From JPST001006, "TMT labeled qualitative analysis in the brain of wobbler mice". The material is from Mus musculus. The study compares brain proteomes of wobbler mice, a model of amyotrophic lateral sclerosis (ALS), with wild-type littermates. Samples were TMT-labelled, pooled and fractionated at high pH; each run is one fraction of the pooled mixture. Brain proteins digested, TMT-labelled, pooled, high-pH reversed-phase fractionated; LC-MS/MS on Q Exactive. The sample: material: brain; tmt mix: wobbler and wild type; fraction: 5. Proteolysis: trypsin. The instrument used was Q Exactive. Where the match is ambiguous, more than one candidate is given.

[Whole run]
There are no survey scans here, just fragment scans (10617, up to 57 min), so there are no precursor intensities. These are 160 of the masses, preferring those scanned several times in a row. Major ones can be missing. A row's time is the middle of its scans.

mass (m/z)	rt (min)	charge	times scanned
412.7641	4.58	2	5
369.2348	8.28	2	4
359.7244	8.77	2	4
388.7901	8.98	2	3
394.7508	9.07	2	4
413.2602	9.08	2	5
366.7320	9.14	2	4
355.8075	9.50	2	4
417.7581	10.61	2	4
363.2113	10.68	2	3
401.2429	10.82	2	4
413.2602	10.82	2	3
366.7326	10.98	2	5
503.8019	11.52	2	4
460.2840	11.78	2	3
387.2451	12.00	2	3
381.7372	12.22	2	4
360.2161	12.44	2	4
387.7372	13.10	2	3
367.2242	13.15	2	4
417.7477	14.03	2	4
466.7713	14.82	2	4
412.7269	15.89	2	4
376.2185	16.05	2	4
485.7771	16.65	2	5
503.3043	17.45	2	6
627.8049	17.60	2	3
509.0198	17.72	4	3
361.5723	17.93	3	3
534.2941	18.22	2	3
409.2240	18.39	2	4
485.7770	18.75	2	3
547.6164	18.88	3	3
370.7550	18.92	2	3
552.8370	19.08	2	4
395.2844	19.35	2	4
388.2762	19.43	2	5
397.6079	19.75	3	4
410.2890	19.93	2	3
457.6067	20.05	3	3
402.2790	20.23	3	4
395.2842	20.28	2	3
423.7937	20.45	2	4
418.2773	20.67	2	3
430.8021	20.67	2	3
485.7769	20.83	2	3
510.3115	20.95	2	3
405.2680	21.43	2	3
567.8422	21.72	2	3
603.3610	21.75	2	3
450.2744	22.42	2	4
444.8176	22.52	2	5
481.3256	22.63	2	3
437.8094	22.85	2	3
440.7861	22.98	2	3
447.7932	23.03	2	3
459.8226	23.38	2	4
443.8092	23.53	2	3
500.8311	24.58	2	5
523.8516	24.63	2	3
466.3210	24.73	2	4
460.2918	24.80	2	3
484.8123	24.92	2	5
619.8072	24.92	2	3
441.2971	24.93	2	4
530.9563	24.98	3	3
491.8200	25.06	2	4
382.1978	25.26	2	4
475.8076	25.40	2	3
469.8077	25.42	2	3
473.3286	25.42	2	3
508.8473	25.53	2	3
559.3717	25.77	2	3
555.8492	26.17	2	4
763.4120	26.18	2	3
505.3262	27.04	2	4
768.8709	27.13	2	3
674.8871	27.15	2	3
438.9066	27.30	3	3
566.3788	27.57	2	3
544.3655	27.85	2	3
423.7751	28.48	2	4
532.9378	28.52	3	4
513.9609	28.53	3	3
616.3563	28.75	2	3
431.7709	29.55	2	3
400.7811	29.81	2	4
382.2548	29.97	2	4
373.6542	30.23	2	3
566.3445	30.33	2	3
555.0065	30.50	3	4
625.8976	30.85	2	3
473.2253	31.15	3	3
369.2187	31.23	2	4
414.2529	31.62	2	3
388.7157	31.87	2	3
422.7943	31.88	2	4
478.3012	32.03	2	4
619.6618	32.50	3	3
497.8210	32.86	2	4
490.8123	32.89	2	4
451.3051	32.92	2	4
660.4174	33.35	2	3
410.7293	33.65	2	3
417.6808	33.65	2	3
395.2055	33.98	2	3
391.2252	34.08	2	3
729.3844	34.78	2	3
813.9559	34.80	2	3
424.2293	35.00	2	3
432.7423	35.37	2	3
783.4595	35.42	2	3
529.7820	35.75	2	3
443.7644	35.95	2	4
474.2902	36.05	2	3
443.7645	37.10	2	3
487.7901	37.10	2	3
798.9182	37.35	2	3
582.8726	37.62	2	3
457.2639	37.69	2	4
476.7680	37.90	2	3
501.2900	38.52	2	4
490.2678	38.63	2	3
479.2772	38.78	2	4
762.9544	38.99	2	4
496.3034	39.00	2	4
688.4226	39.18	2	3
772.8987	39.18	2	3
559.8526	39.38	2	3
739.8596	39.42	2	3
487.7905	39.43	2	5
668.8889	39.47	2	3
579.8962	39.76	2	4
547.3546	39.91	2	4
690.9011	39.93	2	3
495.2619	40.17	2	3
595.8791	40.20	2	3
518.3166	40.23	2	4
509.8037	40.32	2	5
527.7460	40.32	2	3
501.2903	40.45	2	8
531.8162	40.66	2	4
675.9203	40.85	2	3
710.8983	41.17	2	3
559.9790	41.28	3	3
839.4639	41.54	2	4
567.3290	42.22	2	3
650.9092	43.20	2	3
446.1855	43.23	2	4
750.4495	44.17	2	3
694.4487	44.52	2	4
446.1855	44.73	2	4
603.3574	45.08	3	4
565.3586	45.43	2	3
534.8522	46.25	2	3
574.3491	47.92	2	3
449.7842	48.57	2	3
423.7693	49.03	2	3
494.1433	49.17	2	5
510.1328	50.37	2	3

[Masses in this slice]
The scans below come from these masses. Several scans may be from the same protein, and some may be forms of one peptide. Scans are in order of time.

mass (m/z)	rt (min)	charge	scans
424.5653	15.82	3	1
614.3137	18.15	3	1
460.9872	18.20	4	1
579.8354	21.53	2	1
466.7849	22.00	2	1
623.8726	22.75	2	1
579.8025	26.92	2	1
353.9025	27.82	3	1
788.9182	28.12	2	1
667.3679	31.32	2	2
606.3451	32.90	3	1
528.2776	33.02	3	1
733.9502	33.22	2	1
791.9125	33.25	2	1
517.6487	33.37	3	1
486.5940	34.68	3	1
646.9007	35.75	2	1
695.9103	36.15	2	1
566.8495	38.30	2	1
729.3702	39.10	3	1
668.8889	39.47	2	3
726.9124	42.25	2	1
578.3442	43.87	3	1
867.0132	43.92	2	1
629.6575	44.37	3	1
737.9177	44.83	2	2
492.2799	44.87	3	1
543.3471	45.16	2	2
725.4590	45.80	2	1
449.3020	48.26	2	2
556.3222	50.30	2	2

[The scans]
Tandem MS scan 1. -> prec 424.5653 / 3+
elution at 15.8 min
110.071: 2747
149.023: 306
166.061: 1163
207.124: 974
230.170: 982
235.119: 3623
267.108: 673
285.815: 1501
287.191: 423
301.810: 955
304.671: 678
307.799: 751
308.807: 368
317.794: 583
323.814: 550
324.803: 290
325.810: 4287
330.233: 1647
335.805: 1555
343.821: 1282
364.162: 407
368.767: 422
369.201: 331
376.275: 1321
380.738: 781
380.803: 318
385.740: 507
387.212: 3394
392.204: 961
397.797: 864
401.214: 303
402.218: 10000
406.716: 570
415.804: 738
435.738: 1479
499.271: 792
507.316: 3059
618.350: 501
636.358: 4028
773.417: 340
Annotation:
ion	m/z
y1 +K[TMT6plex]	376.275
y2 +M	507.316
y3 +E	636.358
y4 +H	773.417
y4 2+	387.212
y5 2+ +P	435.738
b1 +[TMT6plex]-G	287.191
b2 +D	402.218
b3 +P	499.271
y3-H2O	618.350
int. PH-CO	207.124
int. PH	235.119
int. HE	267.108
int. PHE	364.162
H immonium	110.071
tag ion	230.170
Candidate sequences:
1. [TMT6plex]-GDPHEMK[TMT6plex] | 99%
Source protein: NADH dehydrogenase [ubiquinone] 1 alpha subcomplex subunit 10, mitochondrial (Ndufa10, Q99LC3)

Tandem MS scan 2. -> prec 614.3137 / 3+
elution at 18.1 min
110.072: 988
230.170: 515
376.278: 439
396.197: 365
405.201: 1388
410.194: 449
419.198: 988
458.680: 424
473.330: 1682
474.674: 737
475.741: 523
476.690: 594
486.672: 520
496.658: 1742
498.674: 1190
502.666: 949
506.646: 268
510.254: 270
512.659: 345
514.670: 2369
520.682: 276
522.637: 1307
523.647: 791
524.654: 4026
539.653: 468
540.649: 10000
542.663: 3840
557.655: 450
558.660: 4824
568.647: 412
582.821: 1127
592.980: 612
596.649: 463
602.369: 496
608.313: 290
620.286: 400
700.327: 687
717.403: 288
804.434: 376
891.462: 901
Annotation:
ion	m/z
y1 +K[TMT6plex]	376.278
y2 +P	473.330
y3 +E	602.369
y4 +D	717.403
y5 +S	804.434
y6 +S	891.462
b4	700.327
b5 2+ +H	419.198
b6 2+ +L	475.741
b9 2+ +SSD	620.286
b5-H2O 2+	410.194
b7-H2O 2+	510.254
precursor-H2O 3+	608.313
H immonium	110.072
tag ion	230.170
Candidate sequences:
1. [TMT6plex]-MHDSHLSSDEPK[TMT6plex] | 99%
Source protein: Excitatory amino acid transporter 2 (Slc1a2, P43006)

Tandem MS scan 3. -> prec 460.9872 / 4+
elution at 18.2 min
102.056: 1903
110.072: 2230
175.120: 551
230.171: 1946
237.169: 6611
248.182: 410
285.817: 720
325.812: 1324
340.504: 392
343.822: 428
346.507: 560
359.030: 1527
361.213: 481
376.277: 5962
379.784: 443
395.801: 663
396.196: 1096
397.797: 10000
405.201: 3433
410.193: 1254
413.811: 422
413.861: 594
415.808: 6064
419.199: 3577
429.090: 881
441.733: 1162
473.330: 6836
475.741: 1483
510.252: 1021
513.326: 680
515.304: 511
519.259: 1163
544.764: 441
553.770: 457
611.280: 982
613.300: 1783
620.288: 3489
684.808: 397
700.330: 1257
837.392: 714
The same neutral mass as scan 2, in a different charge state and at about the same time. Recurring here: that scan's b4, b5 2+, b6 2+, b9 2+, y1 and y2.
Annotation:
ion	m/z
y1 +K[TMT6plex]	376.277
y2 +P	473.330
y2 2+	237.169
b1 +[TMT6plex]-M	361.213
b3 +HD	613.300
b4 +S	700.330
b5 +H	837.392
b5 2+	419.199
b6 2+ +L	475.741
b7 2+ +S	519.259
b7 3+	346.507
b9 2+ +SD	620.288
b9 3+	413.861
b10 2+ +E	684.808
b5-H2O 2+	410.193
b7-H2O 2+	510.252
b8-H2O 2+	553.770
b9-H2O 2+	611.280
E immonium	102.056
H immonium	110.072
tag ion	230.171
Candidate sequences:
1. [TMT6plex]-MHDSHLSSDEPK[TMT6plex] | 99%
Source protein: Excitatory amino acid transporter 2 (Slc1a2, P43006)

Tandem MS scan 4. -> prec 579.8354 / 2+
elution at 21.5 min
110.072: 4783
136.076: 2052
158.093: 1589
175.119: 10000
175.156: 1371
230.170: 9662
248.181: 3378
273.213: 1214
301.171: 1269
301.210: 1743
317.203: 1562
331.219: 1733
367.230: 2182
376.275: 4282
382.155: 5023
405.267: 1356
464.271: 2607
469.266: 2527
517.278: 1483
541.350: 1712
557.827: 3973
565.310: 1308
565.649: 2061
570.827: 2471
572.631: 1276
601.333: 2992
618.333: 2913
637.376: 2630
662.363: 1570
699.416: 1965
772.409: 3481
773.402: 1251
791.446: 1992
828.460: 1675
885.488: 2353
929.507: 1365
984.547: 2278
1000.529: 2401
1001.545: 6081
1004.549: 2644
Annotation:
ion	m/z
y1 +R	175.119
y5	541.350
y7 +GT	699.416
y8 +E	828.460
b1 +[TMT6plex]-T	331.219
b3 +EG	517.278
b4 +T	618.333
b6 +PG	772.409
b7 +L	885.488
b8 +V	984.547
y1-NH3	158.093
precursor-H2O 2+	570.827
tag ion	230.170
Candidate sequences:
1. [TMT6plex]-TEGTPGLVR | 99%
Source protein: E3 ubiquitin-protein ligase HECW2 (Hecw2, Q6I6G8)

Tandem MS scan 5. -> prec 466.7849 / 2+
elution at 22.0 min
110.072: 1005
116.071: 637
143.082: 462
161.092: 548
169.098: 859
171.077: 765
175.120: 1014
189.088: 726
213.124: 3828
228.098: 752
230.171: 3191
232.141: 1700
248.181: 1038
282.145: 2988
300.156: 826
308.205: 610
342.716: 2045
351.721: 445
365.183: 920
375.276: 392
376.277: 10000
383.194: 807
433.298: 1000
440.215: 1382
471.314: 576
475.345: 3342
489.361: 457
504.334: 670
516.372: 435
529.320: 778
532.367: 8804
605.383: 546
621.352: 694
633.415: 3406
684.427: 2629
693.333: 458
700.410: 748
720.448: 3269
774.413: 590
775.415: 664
Annotation:
ion	m/z
y1 +K[TMT6plex]	376.277
y2 +V	475.345
y3 +G	532.367
y4 +T	633.415
y5 +S	720.448
b2 +[Acetyl]-AV	213.124
b3 +S	300.156
y4-H2O 2+	308.205
y5-H2O 2+	351.721
b3-H2O	282.145
b4-H2O	383.194
b5-H2O	440.215
int. ST-CO	161.092
int. ST-H2O	171.077
int. ST	189.088
tag ion	230.171
Candidate sequences:
1. [Acetyl]-AVSTGVK[TMT6plex] | 99%
Source protein: Ubiquitin-conjugating enzyme E2 variant 2 (Ube2v2, Q9D2M8)

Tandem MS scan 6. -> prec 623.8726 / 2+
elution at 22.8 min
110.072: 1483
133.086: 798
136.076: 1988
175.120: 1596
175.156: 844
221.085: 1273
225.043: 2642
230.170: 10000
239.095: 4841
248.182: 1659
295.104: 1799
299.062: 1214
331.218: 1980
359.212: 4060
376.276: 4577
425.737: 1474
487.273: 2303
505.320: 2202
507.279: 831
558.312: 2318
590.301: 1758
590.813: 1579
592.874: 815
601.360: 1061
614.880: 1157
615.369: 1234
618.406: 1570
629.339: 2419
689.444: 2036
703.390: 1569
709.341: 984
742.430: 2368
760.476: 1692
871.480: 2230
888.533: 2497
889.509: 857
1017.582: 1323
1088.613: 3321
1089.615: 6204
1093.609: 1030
Annotation:
ion	m/z
y1 +K[TMT6plex]	376.276
y2 +E	505.320
y3 +L	618.406
y4 +A	689.444
y5 +A	760.476
y6 +Q	888.533
b1 +[TMT6plex]-E	359.212
b2 +Q	487.273
b3 +A	558.312
b4 +A	629.339
b5 +L	742.430
b6 +E	871.480
a1	331.218
precursor-H2O 2+	614.880
precursor-NH3 2+	615.369
tag ion	230.170
Candidate sequences:
1. [TMT6plex]-EQAALEK[TMT6plex] | 99%
Source protein: Coiled-coil domain-containing protein 93 (Ccdc93, Q7TQK5)

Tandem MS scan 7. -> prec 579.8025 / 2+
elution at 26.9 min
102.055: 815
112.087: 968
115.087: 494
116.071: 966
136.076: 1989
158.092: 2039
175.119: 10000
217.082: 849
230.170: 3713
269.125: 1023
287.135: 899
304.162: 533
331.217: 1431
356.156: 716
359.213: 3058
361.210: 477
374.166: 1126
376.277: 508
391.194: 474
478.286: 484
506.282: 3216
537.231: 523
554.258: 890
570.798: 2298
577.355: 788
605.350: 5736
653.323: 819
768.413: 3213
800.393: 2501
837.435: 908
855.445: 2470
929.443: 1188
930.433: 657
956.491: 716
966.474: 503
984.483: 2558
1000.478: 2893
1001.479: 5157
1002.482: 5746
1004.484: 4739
Annotation:
ion	m/z
y1 +R	175.119
y2 +E	304.162
y3 +S	391.194
y4 +Y	554.258
y5 +V	653.323
y6 +F	800.393
b1 +[TMT6plex]-E	359.213
b2 +F	506.282
b3 +V	605.350
b4 +Y	768.413
b5 +S	855.445
b6 +E	984.483
y1-NH3	158.092
y2-NH3	287.135
y3-NH3	374.166
y4-NH3	537.231
b5-H2O	837.435
b6-H2O	966.474
a1	331.217
a2	478.286
a3	577.355
a6	956.491
precursor-H2O 2+	570.798
int. SE	217.082
E immonium	102.055
R-NH3 immonium	112.087
Y immonium	136.076
tag ion	230.170
Candidate sequences:
1. [TMT6plex]-EFVYSER | 99%
Source protein: Myelin-associated glycoprotein (Mag, P20917)

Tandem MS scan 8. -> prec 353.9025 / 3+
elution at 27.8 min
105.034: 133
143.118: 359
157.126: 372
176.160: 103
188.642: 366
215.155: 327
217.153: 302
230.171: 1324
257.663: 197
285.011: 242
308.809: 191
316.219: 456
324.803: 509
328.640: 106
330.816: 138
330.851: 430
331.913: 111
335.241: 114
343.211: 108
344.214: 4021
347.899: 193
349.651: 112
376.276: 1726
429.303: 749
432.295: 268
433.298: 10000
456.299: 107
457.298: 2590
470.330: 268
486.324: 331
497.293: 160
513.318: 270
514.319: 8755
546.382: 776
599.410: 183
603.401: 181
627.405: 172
Annotation:
ion	m/z
y1 +K[TMT6plex]	376.276
y1 2+	188.642
y2 +G	433.298
y2 2+	217.153
y3 +L	546.382
y4 +G	603.401
b3 +[TMT6plex]-AVG	457.298
b4 +G	514.319
b5 +L	627.405
a3	429.303
a4	486.324
a5	599.410
precursor-H2O 3+	347.899
tag ion	230.171
Candidate sequences:
1. [TMT6plex]-AVGGLGK[TMT6plex] | 90%
Source protein: Dermcidin (DCD, P81605, Homo sapiens), a common contaminant

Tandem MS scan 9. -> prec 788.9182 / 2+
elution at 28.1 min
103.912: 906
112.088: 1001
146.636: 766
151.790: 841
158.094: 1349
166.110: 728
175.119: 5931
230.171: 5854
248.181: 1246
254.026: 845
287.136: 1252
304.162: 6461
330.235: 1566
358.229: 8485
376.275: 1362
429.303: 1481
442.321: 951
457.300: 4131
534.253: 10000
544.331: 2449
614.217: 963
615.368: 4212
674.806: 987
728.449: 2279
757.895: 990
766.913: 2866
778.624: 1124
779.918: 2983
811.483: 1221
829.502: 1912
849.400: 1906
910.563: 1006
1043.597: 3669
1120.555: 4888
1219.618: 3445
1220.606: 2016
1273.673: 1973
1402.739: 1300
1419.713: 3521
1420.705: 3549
Annotation:
ion	m/z
y1 +R	175.119
y2 +E	304.162
y4 +TE	534.253
y7 +TVD	849.400
y10 +SAL	1120.555
y11 +V	1219.618
b1 +[TMT6plex]-Q	358.229
b2 +V	457.300
b3 +S	544.331
b4 +A	615.368
b5 +L	728.449
b6 +T	829.502
b8 +VD	1043.597
b10 +TE	1273.673
b11 +E	1402.739
y1-NH3	158.094
y2-NH3	287.136
b6-H2O	811.483
b7-H2O	910.563
a1	330.235
a2	429.303
precursor-H2O 2+	779.918
R-NH3 immonium	112.088
tag ion	230.171
Candidate sequences:
1. [TMT6plex]-QVSALTVDTEER | 99%
Source protein: Eukaryotic translation initiation factor 4 gamma 3 (Eif4g3, Q80XI3)

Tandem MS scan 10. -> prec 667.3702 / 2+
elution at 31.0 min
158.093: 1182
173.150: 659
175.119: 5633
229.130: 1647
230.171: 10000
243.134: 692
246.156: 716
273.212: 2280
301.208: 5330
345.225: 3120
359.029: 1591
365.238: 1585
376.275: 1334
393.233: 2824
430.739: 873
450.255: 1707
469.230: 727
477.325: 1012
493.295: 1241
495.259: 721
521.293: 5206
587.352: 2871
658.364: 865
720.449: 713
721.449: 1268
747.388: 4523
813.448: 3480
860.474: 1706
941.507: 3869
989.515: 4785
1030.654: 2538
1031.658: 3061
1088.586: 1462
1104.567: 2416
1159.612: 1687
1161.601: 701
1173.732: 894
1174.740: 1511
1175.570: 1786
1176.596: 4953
Annotation:
ion	m/z
y1 +R	175.119
y2 +A	246.156
y3 +V	345.225
y5 +LE	587.352
y7 +PE	813.448
y9 +GA	941.507
b1 +[TMT6plex]-Y	393.233
b2 +G	450.255
b3 +A	521.293
b5 +PE	747.388
b6 +L	860.474
b7 +E	989.515
b8 +V	1088.586
b9 +A	1159.612
y1-NH3	158.093
y2-NH3	229.130
a1	365.238
a3	493.295
precursor-H2O 2+	658.364
int. EL	243.134
int. PELE	469.230
tag ion	230.171
Candidate sequences:
1. [TMT6plex]-YGAPELEVAR | 99%
Source protein: Serine incorporator 5 (Serinc5, Q8BHJ6)

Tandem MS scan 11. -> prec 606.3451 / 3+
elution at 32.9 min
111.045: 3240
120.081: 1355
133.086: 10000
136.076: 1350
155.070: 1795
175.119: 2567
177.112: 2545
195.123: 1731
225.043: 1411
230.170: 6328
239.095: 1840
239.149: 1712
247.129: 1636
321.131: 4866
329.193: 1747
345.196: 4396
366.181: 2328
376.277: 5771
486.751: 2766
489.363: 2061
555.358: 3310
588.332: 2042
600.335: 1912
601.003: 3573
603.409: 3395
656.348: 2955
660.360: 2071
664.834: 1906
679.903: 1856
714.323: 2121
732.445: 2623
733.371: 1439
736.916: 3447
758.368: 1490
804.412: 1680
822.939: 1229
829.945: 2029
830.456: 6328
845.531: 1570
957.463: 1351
Annotation:
ion	m/z
y1 +K[TMT6plex]	376.277
y2 +L	489.363
y3 +N	603.409
y4 +E	732.445
y5 +I	845.531
y10 2+	736.916
b1 +[TMT6plex]-D	345.196
b4 2+ +DRD	366.181
b6 2+ +LQ	486.751
b9 2+ +IEN	664.834
b4-NH3	714.323
a3	588.332
precursor-H2O 3+	600.335
tag ion	230.170
Candidate sequences:
1. [TMT6plex]-DDRDLQIENLK[TMT6plex] | 99%
Source protein: Huntingtin-interacting protein 1-related protein (Hip1r, Q9JKY5)

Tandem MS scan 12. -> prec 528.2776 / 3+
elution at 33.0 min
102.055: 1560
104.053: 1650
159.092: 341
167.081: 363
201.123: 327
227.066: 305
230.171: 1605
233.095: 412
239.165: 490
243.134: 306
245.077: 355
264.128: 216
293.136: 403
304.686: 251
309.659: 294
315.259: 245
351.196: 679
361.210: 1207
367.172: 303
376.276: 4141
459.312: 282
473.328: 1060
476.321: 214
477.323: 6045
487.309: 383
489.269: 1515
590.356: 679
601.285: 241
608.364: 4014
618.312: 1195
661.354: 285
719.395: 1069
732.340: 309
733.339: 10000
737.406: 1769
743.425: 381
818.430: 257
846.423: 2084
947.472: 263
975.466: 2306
Annotation:
ion	m/z
y1 +K[TMT6plex]	376.276
y2 +T	477.323
y2 2+	239.165
y3 +M	608.364
y3 2+	304.686
y4 +E	737.406
b1 +[TMT6plex]-M	361.210
b2 +Q	489.269
b3 +E	618.312
b4 +D	733.339
b5 +I	846.423
b6 +E	975.466
y2-H2O	459.312
y3-H2O	590.356
y4-H2O	719.395
b3-NH3	601.285
a5	818.430
a6	947.472
int. ED-H2O	227.066
int. MT	233.095
int. IE	243.134
int. ED	245.077
E immonium	102.055
M immonium	104.053
tag ion	230.171
Candidate sequences:
1. [TMT6plex]-MQEDIEMTK[TMT6plex] | 99%
Source protein: Excitatory amino acid transporter 2 (Slc1a2, P43006)

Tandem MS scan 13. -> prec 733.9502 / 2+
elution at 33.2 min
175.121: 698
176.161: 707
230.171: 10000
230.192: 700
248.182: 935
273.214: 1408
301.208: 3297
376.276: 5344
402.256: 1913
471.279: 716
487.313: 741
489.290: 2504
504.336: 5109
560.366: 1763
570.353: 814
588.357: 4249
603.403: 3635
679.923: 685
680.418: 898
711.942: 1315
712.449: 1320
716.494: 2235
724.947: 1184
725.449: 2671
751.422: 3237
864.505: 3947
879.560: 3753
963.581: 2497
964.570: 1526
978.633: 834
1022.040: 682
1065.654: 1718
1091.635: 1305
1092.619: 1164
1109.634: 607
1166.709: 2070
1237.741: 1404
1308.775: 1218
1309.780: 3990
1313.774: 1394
Annotation:
ion	m/z
y1 +K[TMT6plex]	376.276
y2 +Q	504.336
y3 +V	603.403
y4 +L	716.494
y5 +Y	879.560
y6 +V	978.633
y7 +S	1065.654
y8 +T	1166.709
b1 +[TMT6plex]-A	301.208
b2 +T	402.256
b3 +S	489.290
b4 +V	588.357
b5 +Y	751.422
b6 +L	864.505
b7 +V	963.581
b8 +Q	1091.635
y2-NH3	487.313
b3-H2O	471.279
b4-H2O	570.353
a1	273.214
a4	560.366
precursor-H2O 2+	724.947
precursor-NH3 2+	725.449
tag ion	230.171
Candidate sequences:
1. [TMT6plex]-ATSVYLVQK[TMT6plex] | 99%
Source protein: DIS3-like exonuclease 2 (Dis3l2, Q8CI75)

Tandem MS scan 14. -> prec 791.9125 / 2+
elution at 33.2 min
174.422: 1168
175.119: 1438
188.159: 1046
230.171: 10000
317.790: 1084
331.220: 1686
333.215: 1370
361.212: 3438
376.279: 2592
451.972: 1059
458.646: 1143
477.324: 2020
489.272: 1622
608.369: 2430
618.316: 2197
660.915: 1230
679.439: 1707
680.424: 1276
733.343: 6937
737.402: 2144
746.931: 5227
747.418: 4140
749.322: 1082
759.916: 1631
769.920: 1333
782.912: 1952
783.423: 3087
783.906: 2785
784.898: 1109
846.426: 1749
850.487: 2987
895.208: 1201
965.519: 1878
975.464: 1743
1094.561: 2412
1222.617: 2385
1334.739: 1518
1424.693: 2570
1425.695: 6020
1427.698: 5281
The same neutral mass as scan 12, at another charge and at about the same time. Recurring here: scan 12's b3, b4, b5, b6, y1, y2, y3 and y4.
Annotation:
ion	m/z
y1 +K[TMT6plex]	376.279
y2 +T	477.324
y3 +M	608.369
y4 +E	737.402
y5 +I	850.487
y6 +D	965.519
y7 +E	1094.561
y8 +Q	1222.617
b1 +[TMT6plex]-M	361.212
b2 +Q	489.272
b3 +E	618.316
b4 +D	733.343
b5 +I	846.426
b6 +E	975.464
a1	333.215
precursor-H2O 2+	782.912
tag ion	230.171
Candidate sequences:
1. [TMT6plex]-MQEDIEMTK[TMT6plex] | 99%
Source protein: Excitatory amino acid transporter 2 (Slc1a2, P43006)

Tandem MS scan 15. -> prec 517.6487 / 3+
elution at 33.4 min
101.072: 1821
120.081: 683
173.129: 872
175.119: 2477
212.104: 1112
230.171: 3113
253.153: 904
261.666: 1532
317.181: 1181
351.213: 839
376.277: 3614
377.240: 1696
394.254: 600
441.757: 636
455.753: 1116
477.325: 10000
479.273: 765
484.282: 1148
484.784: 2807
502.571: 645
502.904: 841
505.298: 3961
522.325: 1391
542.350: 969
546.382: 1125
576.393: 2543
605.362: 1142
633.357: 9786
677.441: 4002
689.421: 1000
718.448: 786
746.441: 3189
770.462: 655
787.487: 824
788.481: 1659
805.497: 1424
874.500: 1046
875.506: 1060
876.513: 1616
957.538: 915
Annotation:
ion	m/z
y1 +K[TMT6plex]	376.277
y2 +T	477.325
y3 +V	576.393
y4 +T	677.441
y5 +Q	805.497
b1 +[TMT6plex]-F	377.240
b2 +Q	505.298
b3 +Q	633.357
b4 +I	746.441
b5 +Q	874.500
y5-H2O	787.487
b6-H2O	957.538
a3	605.362
a4	718.448
Q immonium	101.072
F immonium	120.081
tag ion	230.171
b5 M+1	875.506
Candidate sequences:
1. [TMT6plex]-FQQIQTVTK[TMT6plex] | 99%
Source protein: Excitatory amino acid transporter 2 (Slc1a2, P43006)

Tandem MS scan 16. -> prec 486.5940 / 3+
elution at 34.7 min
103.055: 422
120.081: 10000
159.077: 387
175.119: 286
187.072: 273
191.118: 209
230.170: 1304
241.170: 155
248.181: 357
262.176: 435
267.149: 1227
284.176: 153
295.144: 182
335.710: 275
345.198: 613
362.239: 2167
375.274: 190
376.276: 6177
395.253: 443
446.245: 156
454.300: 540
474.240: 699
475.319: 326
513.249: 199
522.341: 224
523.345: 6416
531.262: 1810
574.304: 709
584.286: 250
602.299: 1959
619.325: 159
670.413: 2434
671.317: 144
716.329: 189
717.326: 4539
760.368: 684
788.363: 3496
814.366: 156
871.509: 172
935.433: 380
Annotation:
ion	m/z
y1 +K[TMT6plex]	376.276
y2 +F	523.345
y2 2+	262.176
y3 +F	670.413
y3 2+	335.710
b1 +[TMT6plex]-D	345.198
b2 +E	474.240
b3 +G	531.262
b4 +A	602.299
b5 +N[Deamidated]	717.326
b6 +A	788.363
b7 +F	935.433
b3-H2O	513.249
b4-H2O	584.286
a2	446.245
a4	574.304
a6	760.368
int. EG-CO	159.077
int. EG	187.072
int. FF-CO	267.149
int. FF	295.144
F immonium	120.081
tag ion	230.170
Candidate sequences:
1. [TMT6plex]-DEGAN[Deamidated]AFFK[TMT6plex] | 99%
Source protein: ADP/ATP translocase 1 (Slc25a4, P48962)

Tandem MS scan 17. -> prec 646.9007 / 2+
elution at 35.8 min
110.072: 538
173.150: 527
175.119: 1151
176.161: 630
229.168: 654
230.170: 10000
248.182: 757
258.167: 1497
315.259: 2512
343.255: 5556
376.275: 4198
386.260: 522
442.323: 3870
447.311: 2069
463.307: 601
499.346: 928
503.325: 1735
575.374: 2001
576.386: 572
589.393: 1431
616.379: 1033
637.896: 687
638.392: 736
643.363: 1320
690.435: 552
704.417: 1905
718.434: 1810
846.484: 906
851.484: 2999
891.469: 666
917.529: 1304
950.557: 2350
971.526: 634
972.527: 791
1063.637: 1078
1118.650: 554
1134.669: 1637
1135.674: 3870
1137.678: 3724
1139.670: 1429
Annotation:
ion	m/z
y1 +K[TMT6plex]	376.275
y2 +A	447.311
y3 +Q	575.374
y4 +E	704.417
y5 +F	851.484
y6 +V	950.557
b1 +[TMT6plex]-L	343.255
b2 +V	442.323
b3 +F	589.393
b4 +E	718.434
b5 +Q	846.484
b6 +A	917.529
a1	315.259
a4	690.435
precursor-H2O 2+	637.896
precursor-NH3 2+	638.392
tag ion	230.170
Candidate sequences:
1. [TMT6plex]-LVFEQAK[TMT6plex] | 99%
Source protein: Protein Niban 2 (Niban2, Q8R1F1)

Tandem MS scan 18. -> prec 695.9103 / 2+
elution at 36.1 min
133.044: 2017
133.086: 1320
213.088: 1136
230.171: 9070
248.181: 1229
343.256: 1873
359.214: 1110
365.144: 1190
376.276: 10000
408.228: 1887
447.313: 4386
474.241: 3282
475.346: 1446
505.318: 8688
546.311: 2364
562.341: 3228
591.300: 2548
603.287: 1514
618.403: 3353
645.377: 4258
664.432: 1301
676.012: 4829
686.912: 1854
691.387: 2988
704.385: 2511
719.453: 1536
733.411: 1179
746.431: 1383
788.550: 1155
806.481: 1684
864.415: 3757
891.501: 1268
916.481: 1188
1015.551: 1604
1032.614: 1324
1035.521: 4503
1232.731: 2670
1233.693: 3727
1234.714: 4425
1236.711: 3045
Annotation:
ion	m/z
y1 +K[TMT6plex]	376.276
y2 +V	475.346
y5 +LSL	788.550
y7 +DE	1032.614
b1 +[TMT6plex]-E	359.214
b2 +D	474.241
b3 +E	603.287
b6 +LSL	916.481
b7 +V	1015.551
precursor-H2O 2+	686.912
tag ion	230.171
Candidate sequences:
1. [TMT6plex]-EDELSLVK[TMT6plex] | 99%
Source protein: Cytoplasmic protein NCK2 (Nck2, O55033)

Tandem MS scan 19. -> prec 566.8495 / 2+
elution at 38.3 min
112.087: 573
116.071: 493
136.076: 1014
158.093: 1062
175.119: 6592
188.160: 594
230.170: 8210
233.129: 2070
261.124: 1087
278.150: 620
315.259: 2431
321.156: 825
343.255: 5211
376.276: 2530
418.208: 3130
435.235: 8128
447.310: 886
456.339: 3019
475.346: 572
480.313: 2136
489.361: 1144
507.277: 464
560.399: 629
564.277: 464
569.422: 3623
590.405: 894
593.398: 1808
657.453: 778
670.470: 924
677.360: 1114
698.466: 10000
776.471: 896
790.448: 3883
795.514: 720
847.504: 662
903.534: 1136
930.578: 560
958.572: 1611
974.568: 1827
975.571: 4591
Annotation:
ion	m/z
y1 +R	175.119
y3 +PY	435.235
y4 +E	564.277
y5 +L	677.360
y6 +L	790.448
b1 +[TMT6plex]-I	343.255
b2 +L	456.339
b3 +L	569.422
b4 +E	698.466
b5 +P	795.514
b6 +Y	958.572
y1-NH3	158.093
y2-NH3	321.156
y3-NH3	418.208
a1	315.259
a4	670.470
int. PY-CO	233.129
int. PY	261.124
R-NH3 immonium	112.087
Y immonium	136.076
tag ion	230.170
Candidate sequences:
1. [TMT6plex]-ILLEPYR | 99%
Source protein: Geranylgeranyl pyrophosphate synthase (Ggps1, Q9WTN0)

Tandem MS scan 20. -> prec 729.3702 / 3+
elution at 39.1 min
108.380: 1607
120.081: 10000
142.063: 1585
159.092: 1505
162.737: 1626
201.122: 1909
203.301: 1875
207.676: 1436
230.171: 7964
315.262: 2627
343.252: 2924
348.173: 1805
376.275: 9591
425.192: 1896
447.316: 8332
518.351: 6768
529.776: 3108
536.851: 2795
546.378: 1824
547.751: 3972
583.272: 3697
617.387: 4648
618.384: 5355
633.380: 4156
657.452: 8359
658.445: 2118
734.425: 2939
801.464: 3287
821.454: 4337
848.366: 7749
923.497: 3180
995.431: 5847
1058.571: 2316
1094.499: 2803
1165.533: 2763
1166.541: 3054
Annotation:
ion	m/z
y1 +K[TMT6plex]	376.275
y2 +A	447.316
y3 +A	518.351
y4 +N[Deamidated]	633.380
y5 +T	734.425
y6 +S	821.454
b5	848.366
b6 +F	995.431
b7 +V	1094.499
b8 +A	1165.533
int. VT	201.122
F immonium	120.081
tag ion	230.171
b8 M+1	1166.541
Candidate sequences:
1. [TMT6plex]-MDENEFVAVTSTN[Deamidated]AAK[TMT6plex] | 99%
Source protein: Dihydropyrimidinase-related protein 4 (Dpysl4, O35098)

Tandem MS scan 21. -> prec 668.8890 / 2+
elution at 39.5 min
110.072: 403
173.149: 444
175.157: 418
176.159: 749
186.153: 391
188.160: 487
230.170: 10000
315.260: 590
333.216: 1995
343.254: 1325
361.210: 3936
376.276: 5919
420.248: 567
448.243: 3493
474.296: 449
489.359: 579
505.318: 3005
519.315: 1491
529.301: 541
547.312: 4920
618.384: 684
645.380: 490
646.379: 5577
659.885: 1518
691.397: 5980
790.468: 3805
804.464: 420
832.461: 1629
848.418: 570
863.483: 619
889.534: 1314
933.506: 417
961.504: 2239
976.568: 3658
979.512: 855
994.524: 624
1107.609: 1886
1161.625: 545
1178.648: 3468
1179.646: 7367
Annotation:
ion	m/z
y1 +K[TMT6plex]	376.276
y2 +E	505.318
y3 +W	691.397
y4 +V	790.468
y5 +V	889.534
y6 +S	976.568
b1 +[TMT6plex]-M	361.210
b2 +S	448.243
b3 +V	547.312
b4 +V	646.379
b5 +W	832.461
b6 +E	961.504
b3-H2O	529.301
a1	333.216
a2	420.248
a3	519.315
a4	618.384
a5	804.464
a6	933.506
precursor-H2O 2+	659.885
tag ion	230.170
Candidate sequences:
1. [TMT6plex]-MSVVWEK[TMT6plex] | 99%
Source protein: Dihydropyrimidinase-related protein 4 (Dpysl4, O35098)

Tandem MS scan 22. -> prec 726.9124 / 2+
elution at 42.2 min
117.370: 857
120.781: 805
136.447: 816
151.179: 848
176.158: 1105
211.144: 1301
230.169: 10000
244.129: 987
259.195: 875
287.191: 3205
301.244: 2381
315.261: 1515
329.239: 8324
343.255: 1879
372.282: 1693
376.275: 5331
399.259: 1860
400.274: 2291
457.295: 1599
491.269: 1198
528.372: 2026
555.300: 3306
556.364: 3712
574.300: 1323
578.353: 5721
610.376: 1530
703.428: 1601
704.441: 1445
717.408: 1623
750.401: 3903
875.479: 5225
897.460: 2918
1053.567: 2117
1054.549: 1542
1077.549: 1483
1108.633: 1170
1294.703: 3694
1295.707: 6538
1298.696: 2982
Annotation:
ion	m/z
y1 +K[TMT6plex]	376.275
y3 +MA	578.353
y5 +GD	750.401
y6 +F	897.460
y8 +GV	1053.567
b1 +[TMT6plex]-G	287.191
b2 +I	400.274
b3 +G	457.295
b4 +V	556.364
b5 +F	703.428
b7 +GD	875.479
b9 +MA	1077.549
a1	259.195
a2	372.282
a4	528.372
tag ion	230.169
Candidate sequences:
1. [TMT6plex]-GIGVFGDMAK[TMT6plex] | 99%
Source protein: Methionine--tRNA ligase, cytoplasmic (Mars1, Q68FL6)

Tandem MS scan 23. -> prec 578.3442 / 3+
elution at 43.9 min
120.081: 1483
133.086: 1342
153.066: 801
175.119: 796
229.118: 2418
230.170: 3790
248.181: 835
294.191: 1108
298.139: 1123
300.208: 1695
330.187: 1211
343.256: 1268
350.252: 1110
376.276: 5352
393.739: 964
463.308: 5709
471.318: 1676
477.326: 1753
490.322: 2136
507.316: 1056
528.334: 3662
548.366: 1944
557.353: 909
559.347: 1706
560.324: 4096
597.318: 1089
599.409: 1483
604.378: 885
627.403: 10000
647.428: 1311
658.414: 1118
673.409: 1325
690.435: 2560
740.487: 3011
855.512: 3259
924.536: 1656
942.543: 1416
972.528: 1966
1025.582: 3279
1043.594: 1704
Annotation:
ion	m/z
y1 +K[TMT6plex]	376.276
y2 +S	463.308
y4 +LN	690.435
b1 +[TMT6plex]-L	343.256
b2 +Q	471.318
b3 +G	528.334
b4 +V	627.403
b5 +L	740.487
b6 +D	855.512
b7 +S	942.543
b8 +T	1043.594
y3-NH3	560.324
y4-NH3	673.409
b7-H2O	924.536
b8-H2O	1025.582
a4	599.409
int. LD	229.118
tag ion	230.170
Candidate sequences:
1. [TMT6plex]-LQGVLDSTLNSK[TMT6plex] | 99%
Source protein: Calcium-dependent secretion activator 1 (Cadps, Q80TJ1)

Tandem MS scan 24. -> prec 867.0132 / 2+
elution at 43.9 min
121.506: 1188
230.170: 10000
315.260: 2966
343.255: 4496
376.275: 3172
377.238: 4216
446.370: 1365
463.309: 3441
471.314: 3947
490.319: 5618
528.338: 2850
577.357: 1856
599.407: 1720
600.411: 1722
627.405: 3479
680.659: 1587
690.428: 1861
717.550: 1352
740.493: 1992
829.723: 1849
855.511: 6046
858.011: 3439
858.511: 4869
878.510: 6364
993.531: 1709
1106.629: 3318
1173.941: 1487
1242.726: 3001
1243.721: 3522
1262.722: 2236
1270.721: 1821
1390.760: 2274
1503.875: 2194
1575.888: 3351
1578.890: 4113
The same neutral mass as scan 23, in a different charge state and at about the same time. Recurring here: that scan's b2, b3, b4, b5, b6, y1, y2 and y4.
Annotation:
ion	m/z
y1 +K[TMT6plex]	376.275
y2 +S	463.309
y3 +N	577.357
y4 +L	690.428
y6 +ST	878.510
y7 +D	993.531
y8 +L	1106.629
y10 +GV	1262.722
y11 +Q	1390.760
b1 +[TMT6plex]-L	343.255
b2 +Q	471.314
b3 +G	528.338
b4 +V	627.405
b5 +L	740.493
b6 +D	855.511
b10	1270.721
a1	315.260
a4	599.407
a10	1242.726
precursor-H2O 2+	858.011
precursor-NH3 2+	858.511
tag ion	230.170
a10 M+1	1243.721
Candidate sequences:
1. [TMT6plex]-LQGVLDSTLNSK[TMT6plex] | 99%
Source protein: Calcium-dependent secretion activator 1 (Cadps, Q80TJ1)

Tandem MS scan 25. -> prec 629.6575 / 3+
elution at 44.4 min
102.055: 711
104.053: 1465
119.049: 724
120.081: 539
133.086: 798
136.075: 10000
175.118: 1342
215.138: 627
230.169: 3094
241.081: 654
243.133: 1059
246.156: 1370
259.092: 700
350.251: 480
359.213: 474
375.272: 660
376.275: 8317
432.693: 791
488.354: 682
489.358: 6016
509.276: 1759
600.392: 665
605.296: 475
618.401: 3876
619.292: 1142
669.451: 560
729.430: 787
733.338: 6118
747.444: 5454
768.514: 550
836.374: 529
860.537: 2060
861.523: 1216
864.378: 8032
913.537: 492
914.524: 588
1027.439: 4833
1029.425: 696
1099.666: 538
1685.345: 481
Annotation:
ion	m/z
y1 +K[TMT6plex]	376.275
y2 +L	489.358
y3 +E	618.401
y4 +E	747.444
b1 +[TMT6plex]-E	359.213
b3 +ME	619.292
b4 +N	733.338
b5 +M	864.378
b6 +Y	1027.439
y3-H2O	600.392
y4-H2O	729.430
int. IE-CO	215.138
int. EE-H2O	241.081
int. IE	243.133
int. EE	259.092
E immonium	102.055
M immonium	104.053
Y immonium	136.075
tag ion	230.169
Candidate sequences:
1. [TMT6plex]-EMENMYIEELK[TMT6plex] | 99%
Source protein: Calcium-dependent secretion activator 1 (Cadps, Q80TJ1)

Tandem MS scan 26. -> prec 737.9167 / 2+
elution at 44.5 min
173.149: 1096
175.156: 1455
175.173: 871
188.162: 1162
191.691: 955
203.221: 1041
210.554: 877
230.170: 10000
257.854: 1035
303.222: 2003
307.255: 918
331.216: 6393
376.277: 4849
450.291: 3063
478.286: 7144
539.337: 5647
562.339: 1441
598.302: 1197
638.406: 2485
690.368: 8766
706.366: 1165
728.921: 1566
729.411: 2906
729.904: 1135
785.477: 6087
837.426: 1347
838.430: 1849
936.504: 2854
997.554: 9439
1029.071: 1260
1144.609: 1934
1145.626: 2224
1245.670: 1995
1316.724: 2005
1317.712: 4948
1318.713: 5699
Annotation:
ion	m/z
y1 +K[TMT6plex]	376.277
y2 +Y	539.337
y3 +V	638.406
y4 +F	785.477
y6 +PD	997.554
y7 +F	1144.609
b1 +[TMT6plex]-T	331.216
b2 +F	478.286
b4 +PD	690.368
b5 +F	837.426
b6 +V	936.504
a1	303.222
a2	450.291
precursor-H2O 2+	728.921
precursor-NH3 2+	729.411
tag ion	230.170
Candidate sequences:
1. [TMT6plex]-TFPDFVYK[TMT6plex] | 99%
Source protein: Dihydropyrimidinase-related protein 4 (Dpysl4, O35098)

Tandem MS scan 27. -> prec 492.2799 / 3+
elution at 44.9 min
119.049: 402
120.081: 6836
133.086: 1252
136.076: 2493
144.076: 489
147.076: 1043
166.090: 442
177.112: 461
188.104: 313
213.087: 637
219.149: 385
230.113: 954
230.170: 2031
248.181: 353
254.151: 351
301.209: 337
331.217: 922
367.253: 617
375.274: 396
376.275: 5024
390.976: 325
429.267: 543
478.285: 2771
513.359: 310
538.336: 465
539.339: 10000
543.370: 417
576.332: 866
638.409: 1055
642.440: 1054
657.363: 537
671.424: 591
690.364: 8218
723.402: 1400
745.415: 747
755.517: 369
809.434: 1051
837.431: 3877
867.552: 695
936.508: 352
The same neutral mass as scan 26, in a different charge state and at about the same time. The peaks in common include that scan's b1, b2, b4, b5, b6, y1, y2 and y3.
Annotation:
ion	m/z
y1 +K[TMT6plex]	376.275
y2 +Y	539.339
y3 +V	638.409
b1 +[TMT6plex]-T	331.217
b2 +F	478.285
b4 +PD	690.364
b5 +F	837.431
b6 +V	936.508
a5	809.434
int. PD	213.087
F immonium	120.081
Y immonium	136.076
tag ion	230.170
Candidate sequences:
1. [TMT6plex]-TFPDFVYK[TMT6plex] | 99%
Source protein: Dihydropyrimidinase-related protein 4 (Dpysl4, O35098)

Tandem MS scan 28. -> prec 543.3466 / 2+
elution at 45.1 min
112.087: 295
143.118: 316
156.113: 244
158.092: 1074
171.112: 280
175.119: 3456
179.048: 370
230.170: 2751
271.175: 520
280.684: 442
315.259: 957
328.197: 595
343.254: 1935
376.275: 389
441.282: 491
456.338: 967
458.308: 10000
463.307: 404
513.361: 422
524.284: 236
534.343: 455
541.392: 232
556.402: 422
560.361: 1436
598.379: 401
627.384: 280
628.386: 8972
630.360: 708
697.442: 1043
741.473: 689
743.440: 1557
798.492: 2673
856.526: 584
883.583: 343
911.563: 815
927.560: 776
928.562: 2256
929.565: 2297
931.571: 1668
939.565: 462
Annotation:
ion	m/z
y1 +R	175.119
y4 +LGL	458.308
y6 +GD	630.360
y7 +L	743.440
b1 +[TMT6plex]-L	343.254
b2 +L	456.338
b3 +G	513.361
b4 +D	628.386
b5 +L	741.473
b6 +G	798.492
y1-NH3	158.092
y2-NH3	271.175
y3-NH3	328.197
y4-NH3	441.282
a1	315.259
precursor-H2O 2+	534.343
int. LG-CO	143.118
int. LG	171.112
R-NH3 immonium	112.087
tag ion	230.170
Candidate sequences:
1. [TMT6plex]-LLGDLGLR | 85%
2. [TMT6plex]-LLGDIGLR | 15%
Mass alone cannot separate the I and L versions.
Source protein: Myelin-associated glycoprotein (Mag, P20917) (or a close relative)

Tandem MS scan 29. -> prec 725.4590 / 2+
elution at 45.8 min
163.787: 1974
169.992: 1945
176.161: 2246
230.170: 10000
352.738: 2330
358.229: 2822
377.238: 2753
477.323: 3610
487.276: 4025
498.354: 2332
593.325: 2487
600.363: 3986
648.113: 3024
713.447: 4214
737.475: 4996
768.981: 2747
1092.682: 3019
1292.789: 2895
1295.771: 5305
Annotation:
ion	m/z
y2 +TK[TMT6plex]	477.323
y4 +FL	737.475
y7 +ELI	1092.682
b1 +[TMT6plex]-Q	358.229
b2 +E	487.276
b3 +L	600.363
b4 +I	713.447
tag ion	230.170
Candidate sequences:
1. [TMT6plex]-QELIFLTK[TMT6plex] | 99%
Source protein: Tax1-binding protein 1 homolog (Tax1bp1, Q3UKC1)

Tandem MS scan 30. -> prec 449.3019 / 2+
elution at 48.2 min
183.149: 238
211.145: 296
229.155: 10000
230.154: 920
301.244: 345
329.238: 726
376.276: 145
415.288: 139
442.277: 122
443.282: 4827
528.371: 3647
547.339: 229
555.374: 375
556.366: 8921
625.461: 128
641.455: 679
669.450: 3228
Annotation: -
Candidate sequences: none found

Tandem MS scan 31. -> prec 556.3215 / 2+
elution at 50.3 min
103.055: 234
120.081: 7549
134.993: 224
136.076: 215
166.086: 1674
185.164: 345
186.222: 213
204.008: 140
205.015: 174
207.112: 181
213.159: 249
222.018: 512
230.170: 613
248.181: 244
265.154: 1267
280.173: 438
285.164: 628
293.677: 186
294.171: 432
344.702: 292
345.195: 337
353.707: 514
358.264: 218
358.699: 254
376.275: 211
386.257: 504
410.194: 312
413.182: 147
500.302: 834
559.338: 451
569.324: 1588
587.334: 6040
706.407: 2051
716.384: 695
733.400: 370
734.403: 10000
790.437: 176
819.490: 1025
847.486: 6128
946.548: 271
Annotation:
ion	m/z
y1 +F	166.086
y2 +V	265.154
b2 +[TMT6plex]-GV	386.257
b3 +N	500.302
b4 +S	587.334
b5 +F	734.403
b6 +L	847.486
b7 +V	946.548
b4-H2O	569.324
a2	358.264
a4	559.338
a5	706.407
a6	819.490
int. LV-CO	185.164
int. LV	213.159
F immonium	120.081
tag ion	230.170
Candidate sequences:
1. [TMT6plex]-GVNSFLVF | 99%
Source protein: Dihydropyrimidinase-related protein 4 (Dpysl4, O35098)

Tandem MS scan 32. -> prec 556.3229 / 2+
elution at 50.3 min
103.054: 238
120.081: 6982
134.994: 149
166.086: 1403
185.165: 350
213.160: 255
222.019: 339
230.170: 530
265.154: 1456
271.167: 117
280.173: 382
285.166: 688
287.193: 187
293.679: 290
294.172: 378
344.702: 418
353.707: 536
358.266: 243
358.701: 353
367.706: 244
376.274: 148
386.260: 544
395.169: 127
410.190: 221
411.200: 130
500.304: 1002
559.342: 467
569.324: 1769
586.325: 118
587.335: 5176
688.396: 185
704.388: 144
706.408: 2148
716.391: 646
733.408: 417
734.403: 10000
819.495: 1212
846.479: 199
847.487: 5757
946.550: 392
Same precursor as scan 31 and at about the same time. Recurring here: that scan's b2, b3, b4, b5, b6, b7, y1 and y2.
Annotation:
ion	m/z
y1 +F	166.086
y2 +V	265.154
b1 +[TMT6plex]-G	287.193
b2 +V	386.260
b3 +N	500.304
b4 +S	587.335
b5 +F	734.403
b6 +L	847.487
b7 +V	946.550
b4-H2O	569.324
b5-H2O	716.391
a2	358.266
a4	559.342
a5	706.408
a6	819.495
int. LV-CO	185.165
int. LV	213.160
F immonium	120.081
tag ion	230.170
Candidate sequences:
1. [TMT6plex]-GVNSFLVF | 99%
Source protein: Dihydropyrimidinase-related protein 4 (Dpysl4, O35098)

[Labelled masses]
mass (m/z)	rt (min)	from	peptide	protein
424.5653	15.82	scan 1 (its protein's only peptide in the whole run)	[TMT6plex]-GDPHEMK[TMT6plex]	Ndufa10 (rests on one peptide)
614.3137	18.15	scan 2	[TMT6plex]-MHDSHLSSDEPK[TMT6plex]	Slc1a2
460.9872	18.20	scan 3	[TMT6plex]-MHDSHLSSDEPK[TMT6plex]	Slc1a2
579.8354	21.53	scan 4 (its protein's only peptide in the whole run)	[TMT6plex]-TEGTPGLVR	Hecw2 (rests on one peptide)
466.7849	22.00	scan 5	[Acetyl]-AVSTGVK[TMT6plex]	Ube2v2
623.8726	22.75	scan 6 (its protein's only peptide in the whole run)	[TMT6plex]-EQAALEK[TMT6plex]	Ccdc93 (rests on one peptide)
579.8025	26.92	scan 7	[TMT6plex]-EFVYSER	Mag
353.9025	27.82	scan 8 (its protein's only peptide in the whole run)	[TMT6plex]-AVGGLGK[TMT6plex]	DCD of Homo sapiens, a contaminant (rests on one peptide)
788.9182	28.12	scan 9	[TMT6plex]-QVSALTVDTEER	Eif4g3
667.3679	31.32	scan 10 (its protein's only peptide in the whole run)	[TMT6plex]-YGAPELEVAR	Serinc5 (rests on one peptide)
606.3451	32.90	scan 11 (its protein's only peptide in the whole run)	[TMT6plex]-DDRDLQIENLK[TMT6plex]	Hip1r (rests on one peptide)
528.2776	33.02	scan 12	[TMT6plex]-MQEDIEMTK[TMT6plex]	Slc1a2
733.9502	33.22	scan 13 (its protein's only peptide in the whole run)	[TMT6plex]-ATSVYLVQK[TMT6plex]	Dis3l2 (rests on one peptide)
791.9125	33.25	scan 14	[TMT6plex]-MQEDIEMTK[TMT6plex]	Slc1a2
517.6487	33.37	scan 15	[TMT6plex]-FQQIQTVTK[TMT6plex]	Slc1a2
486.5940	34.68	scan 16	[TMT6plex]-DEGAN[Deamidated]AFFK[TMT6plex]	Slc25a4
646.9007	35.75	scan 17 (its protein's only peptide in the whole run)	[TMT6plex]-LVFEQAK[TMT6plex]	Niban2 (rests on one peptide)
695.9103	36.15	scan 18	[TMT6plex]-EDELSLVK[TMT6plex]	Nck2
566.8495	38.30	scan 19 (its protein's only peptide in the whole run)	[TMT6plex]-ILLEPYR	Ggps1 (rests on one peptide)
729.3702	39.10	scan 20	[TMT6plex]-MDENEFVAVTSTN[Deamidated]AAK[TMT6plex]	Dpysl4
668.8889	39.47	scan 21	[TMT6plex]-MSVVWEK[TMT6plex]	Dpysl4
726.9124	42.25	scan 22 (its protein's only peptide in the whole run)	[TMT6plex]-GIGVFGDMAK[TMT6plex]	Mars1 (rests on one peptide)
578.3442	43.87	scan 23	[TMT6plex]-LQGVLDSTLNSK[TMT6plex]	Cadps
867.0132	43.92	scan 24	[TMT6plex]-LQGVLDSTLNSK[TMT6plex]	Cadps
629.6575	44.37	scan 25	[TMT6plex]-EMENMYIEELK[TMT6plex]	Cadps
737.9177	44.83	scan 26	[TMT6plex]-TFPDFVYK[TMT6plex]	Dpysl4
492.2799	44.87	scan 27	[TMT6plex]-TFPDFVYK[TMT6plex]	Dpysl4
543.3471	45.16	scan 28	[TMT6plex]-LLGDLGLR	Mag (or a close relative)
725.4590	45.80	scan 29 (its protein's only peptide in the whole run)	[TMT6plex]-QELIFLTK[TMT6plex]	Tax1bp1 (rests on one peptide)
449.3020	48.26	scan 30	unassigned	-
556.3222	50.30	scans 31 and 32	[TMT6plex]-GVNSFLVF	Dpysl4

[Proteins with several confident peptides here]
- Scans 2, 3, 12, 14 and 15: 3 peptides of Excitatory amino acid transporter 2 (Slc1a2, P43006). These scans cover residues 18-29, 185-193 and 509-517 of its 572 residues.
- Scans 7 and 28: 2 peptides of Myelin-associated glycoprotein (Mag, P20917). These scans cover residues 91-98 and 459-465 of its 627 residues. 1 of the peptides could also come from a close relative.
- Scans 20, 21, 26, 27, 31 and 32: 4 peptides of Dihydropyrimidinase-related protein 4 (Dpysl4, O35098). These scans cover residues 160-167, 362-368, 375-390 and 473-480 of its 572 residues.
- Scans 23, 24 and 25: 2 peptides of Calcium-dependent secretion activator 1 (Cadps, Q80TJ1). These scans cover residues 332-342 and 1304-1315 of its 1355 residues.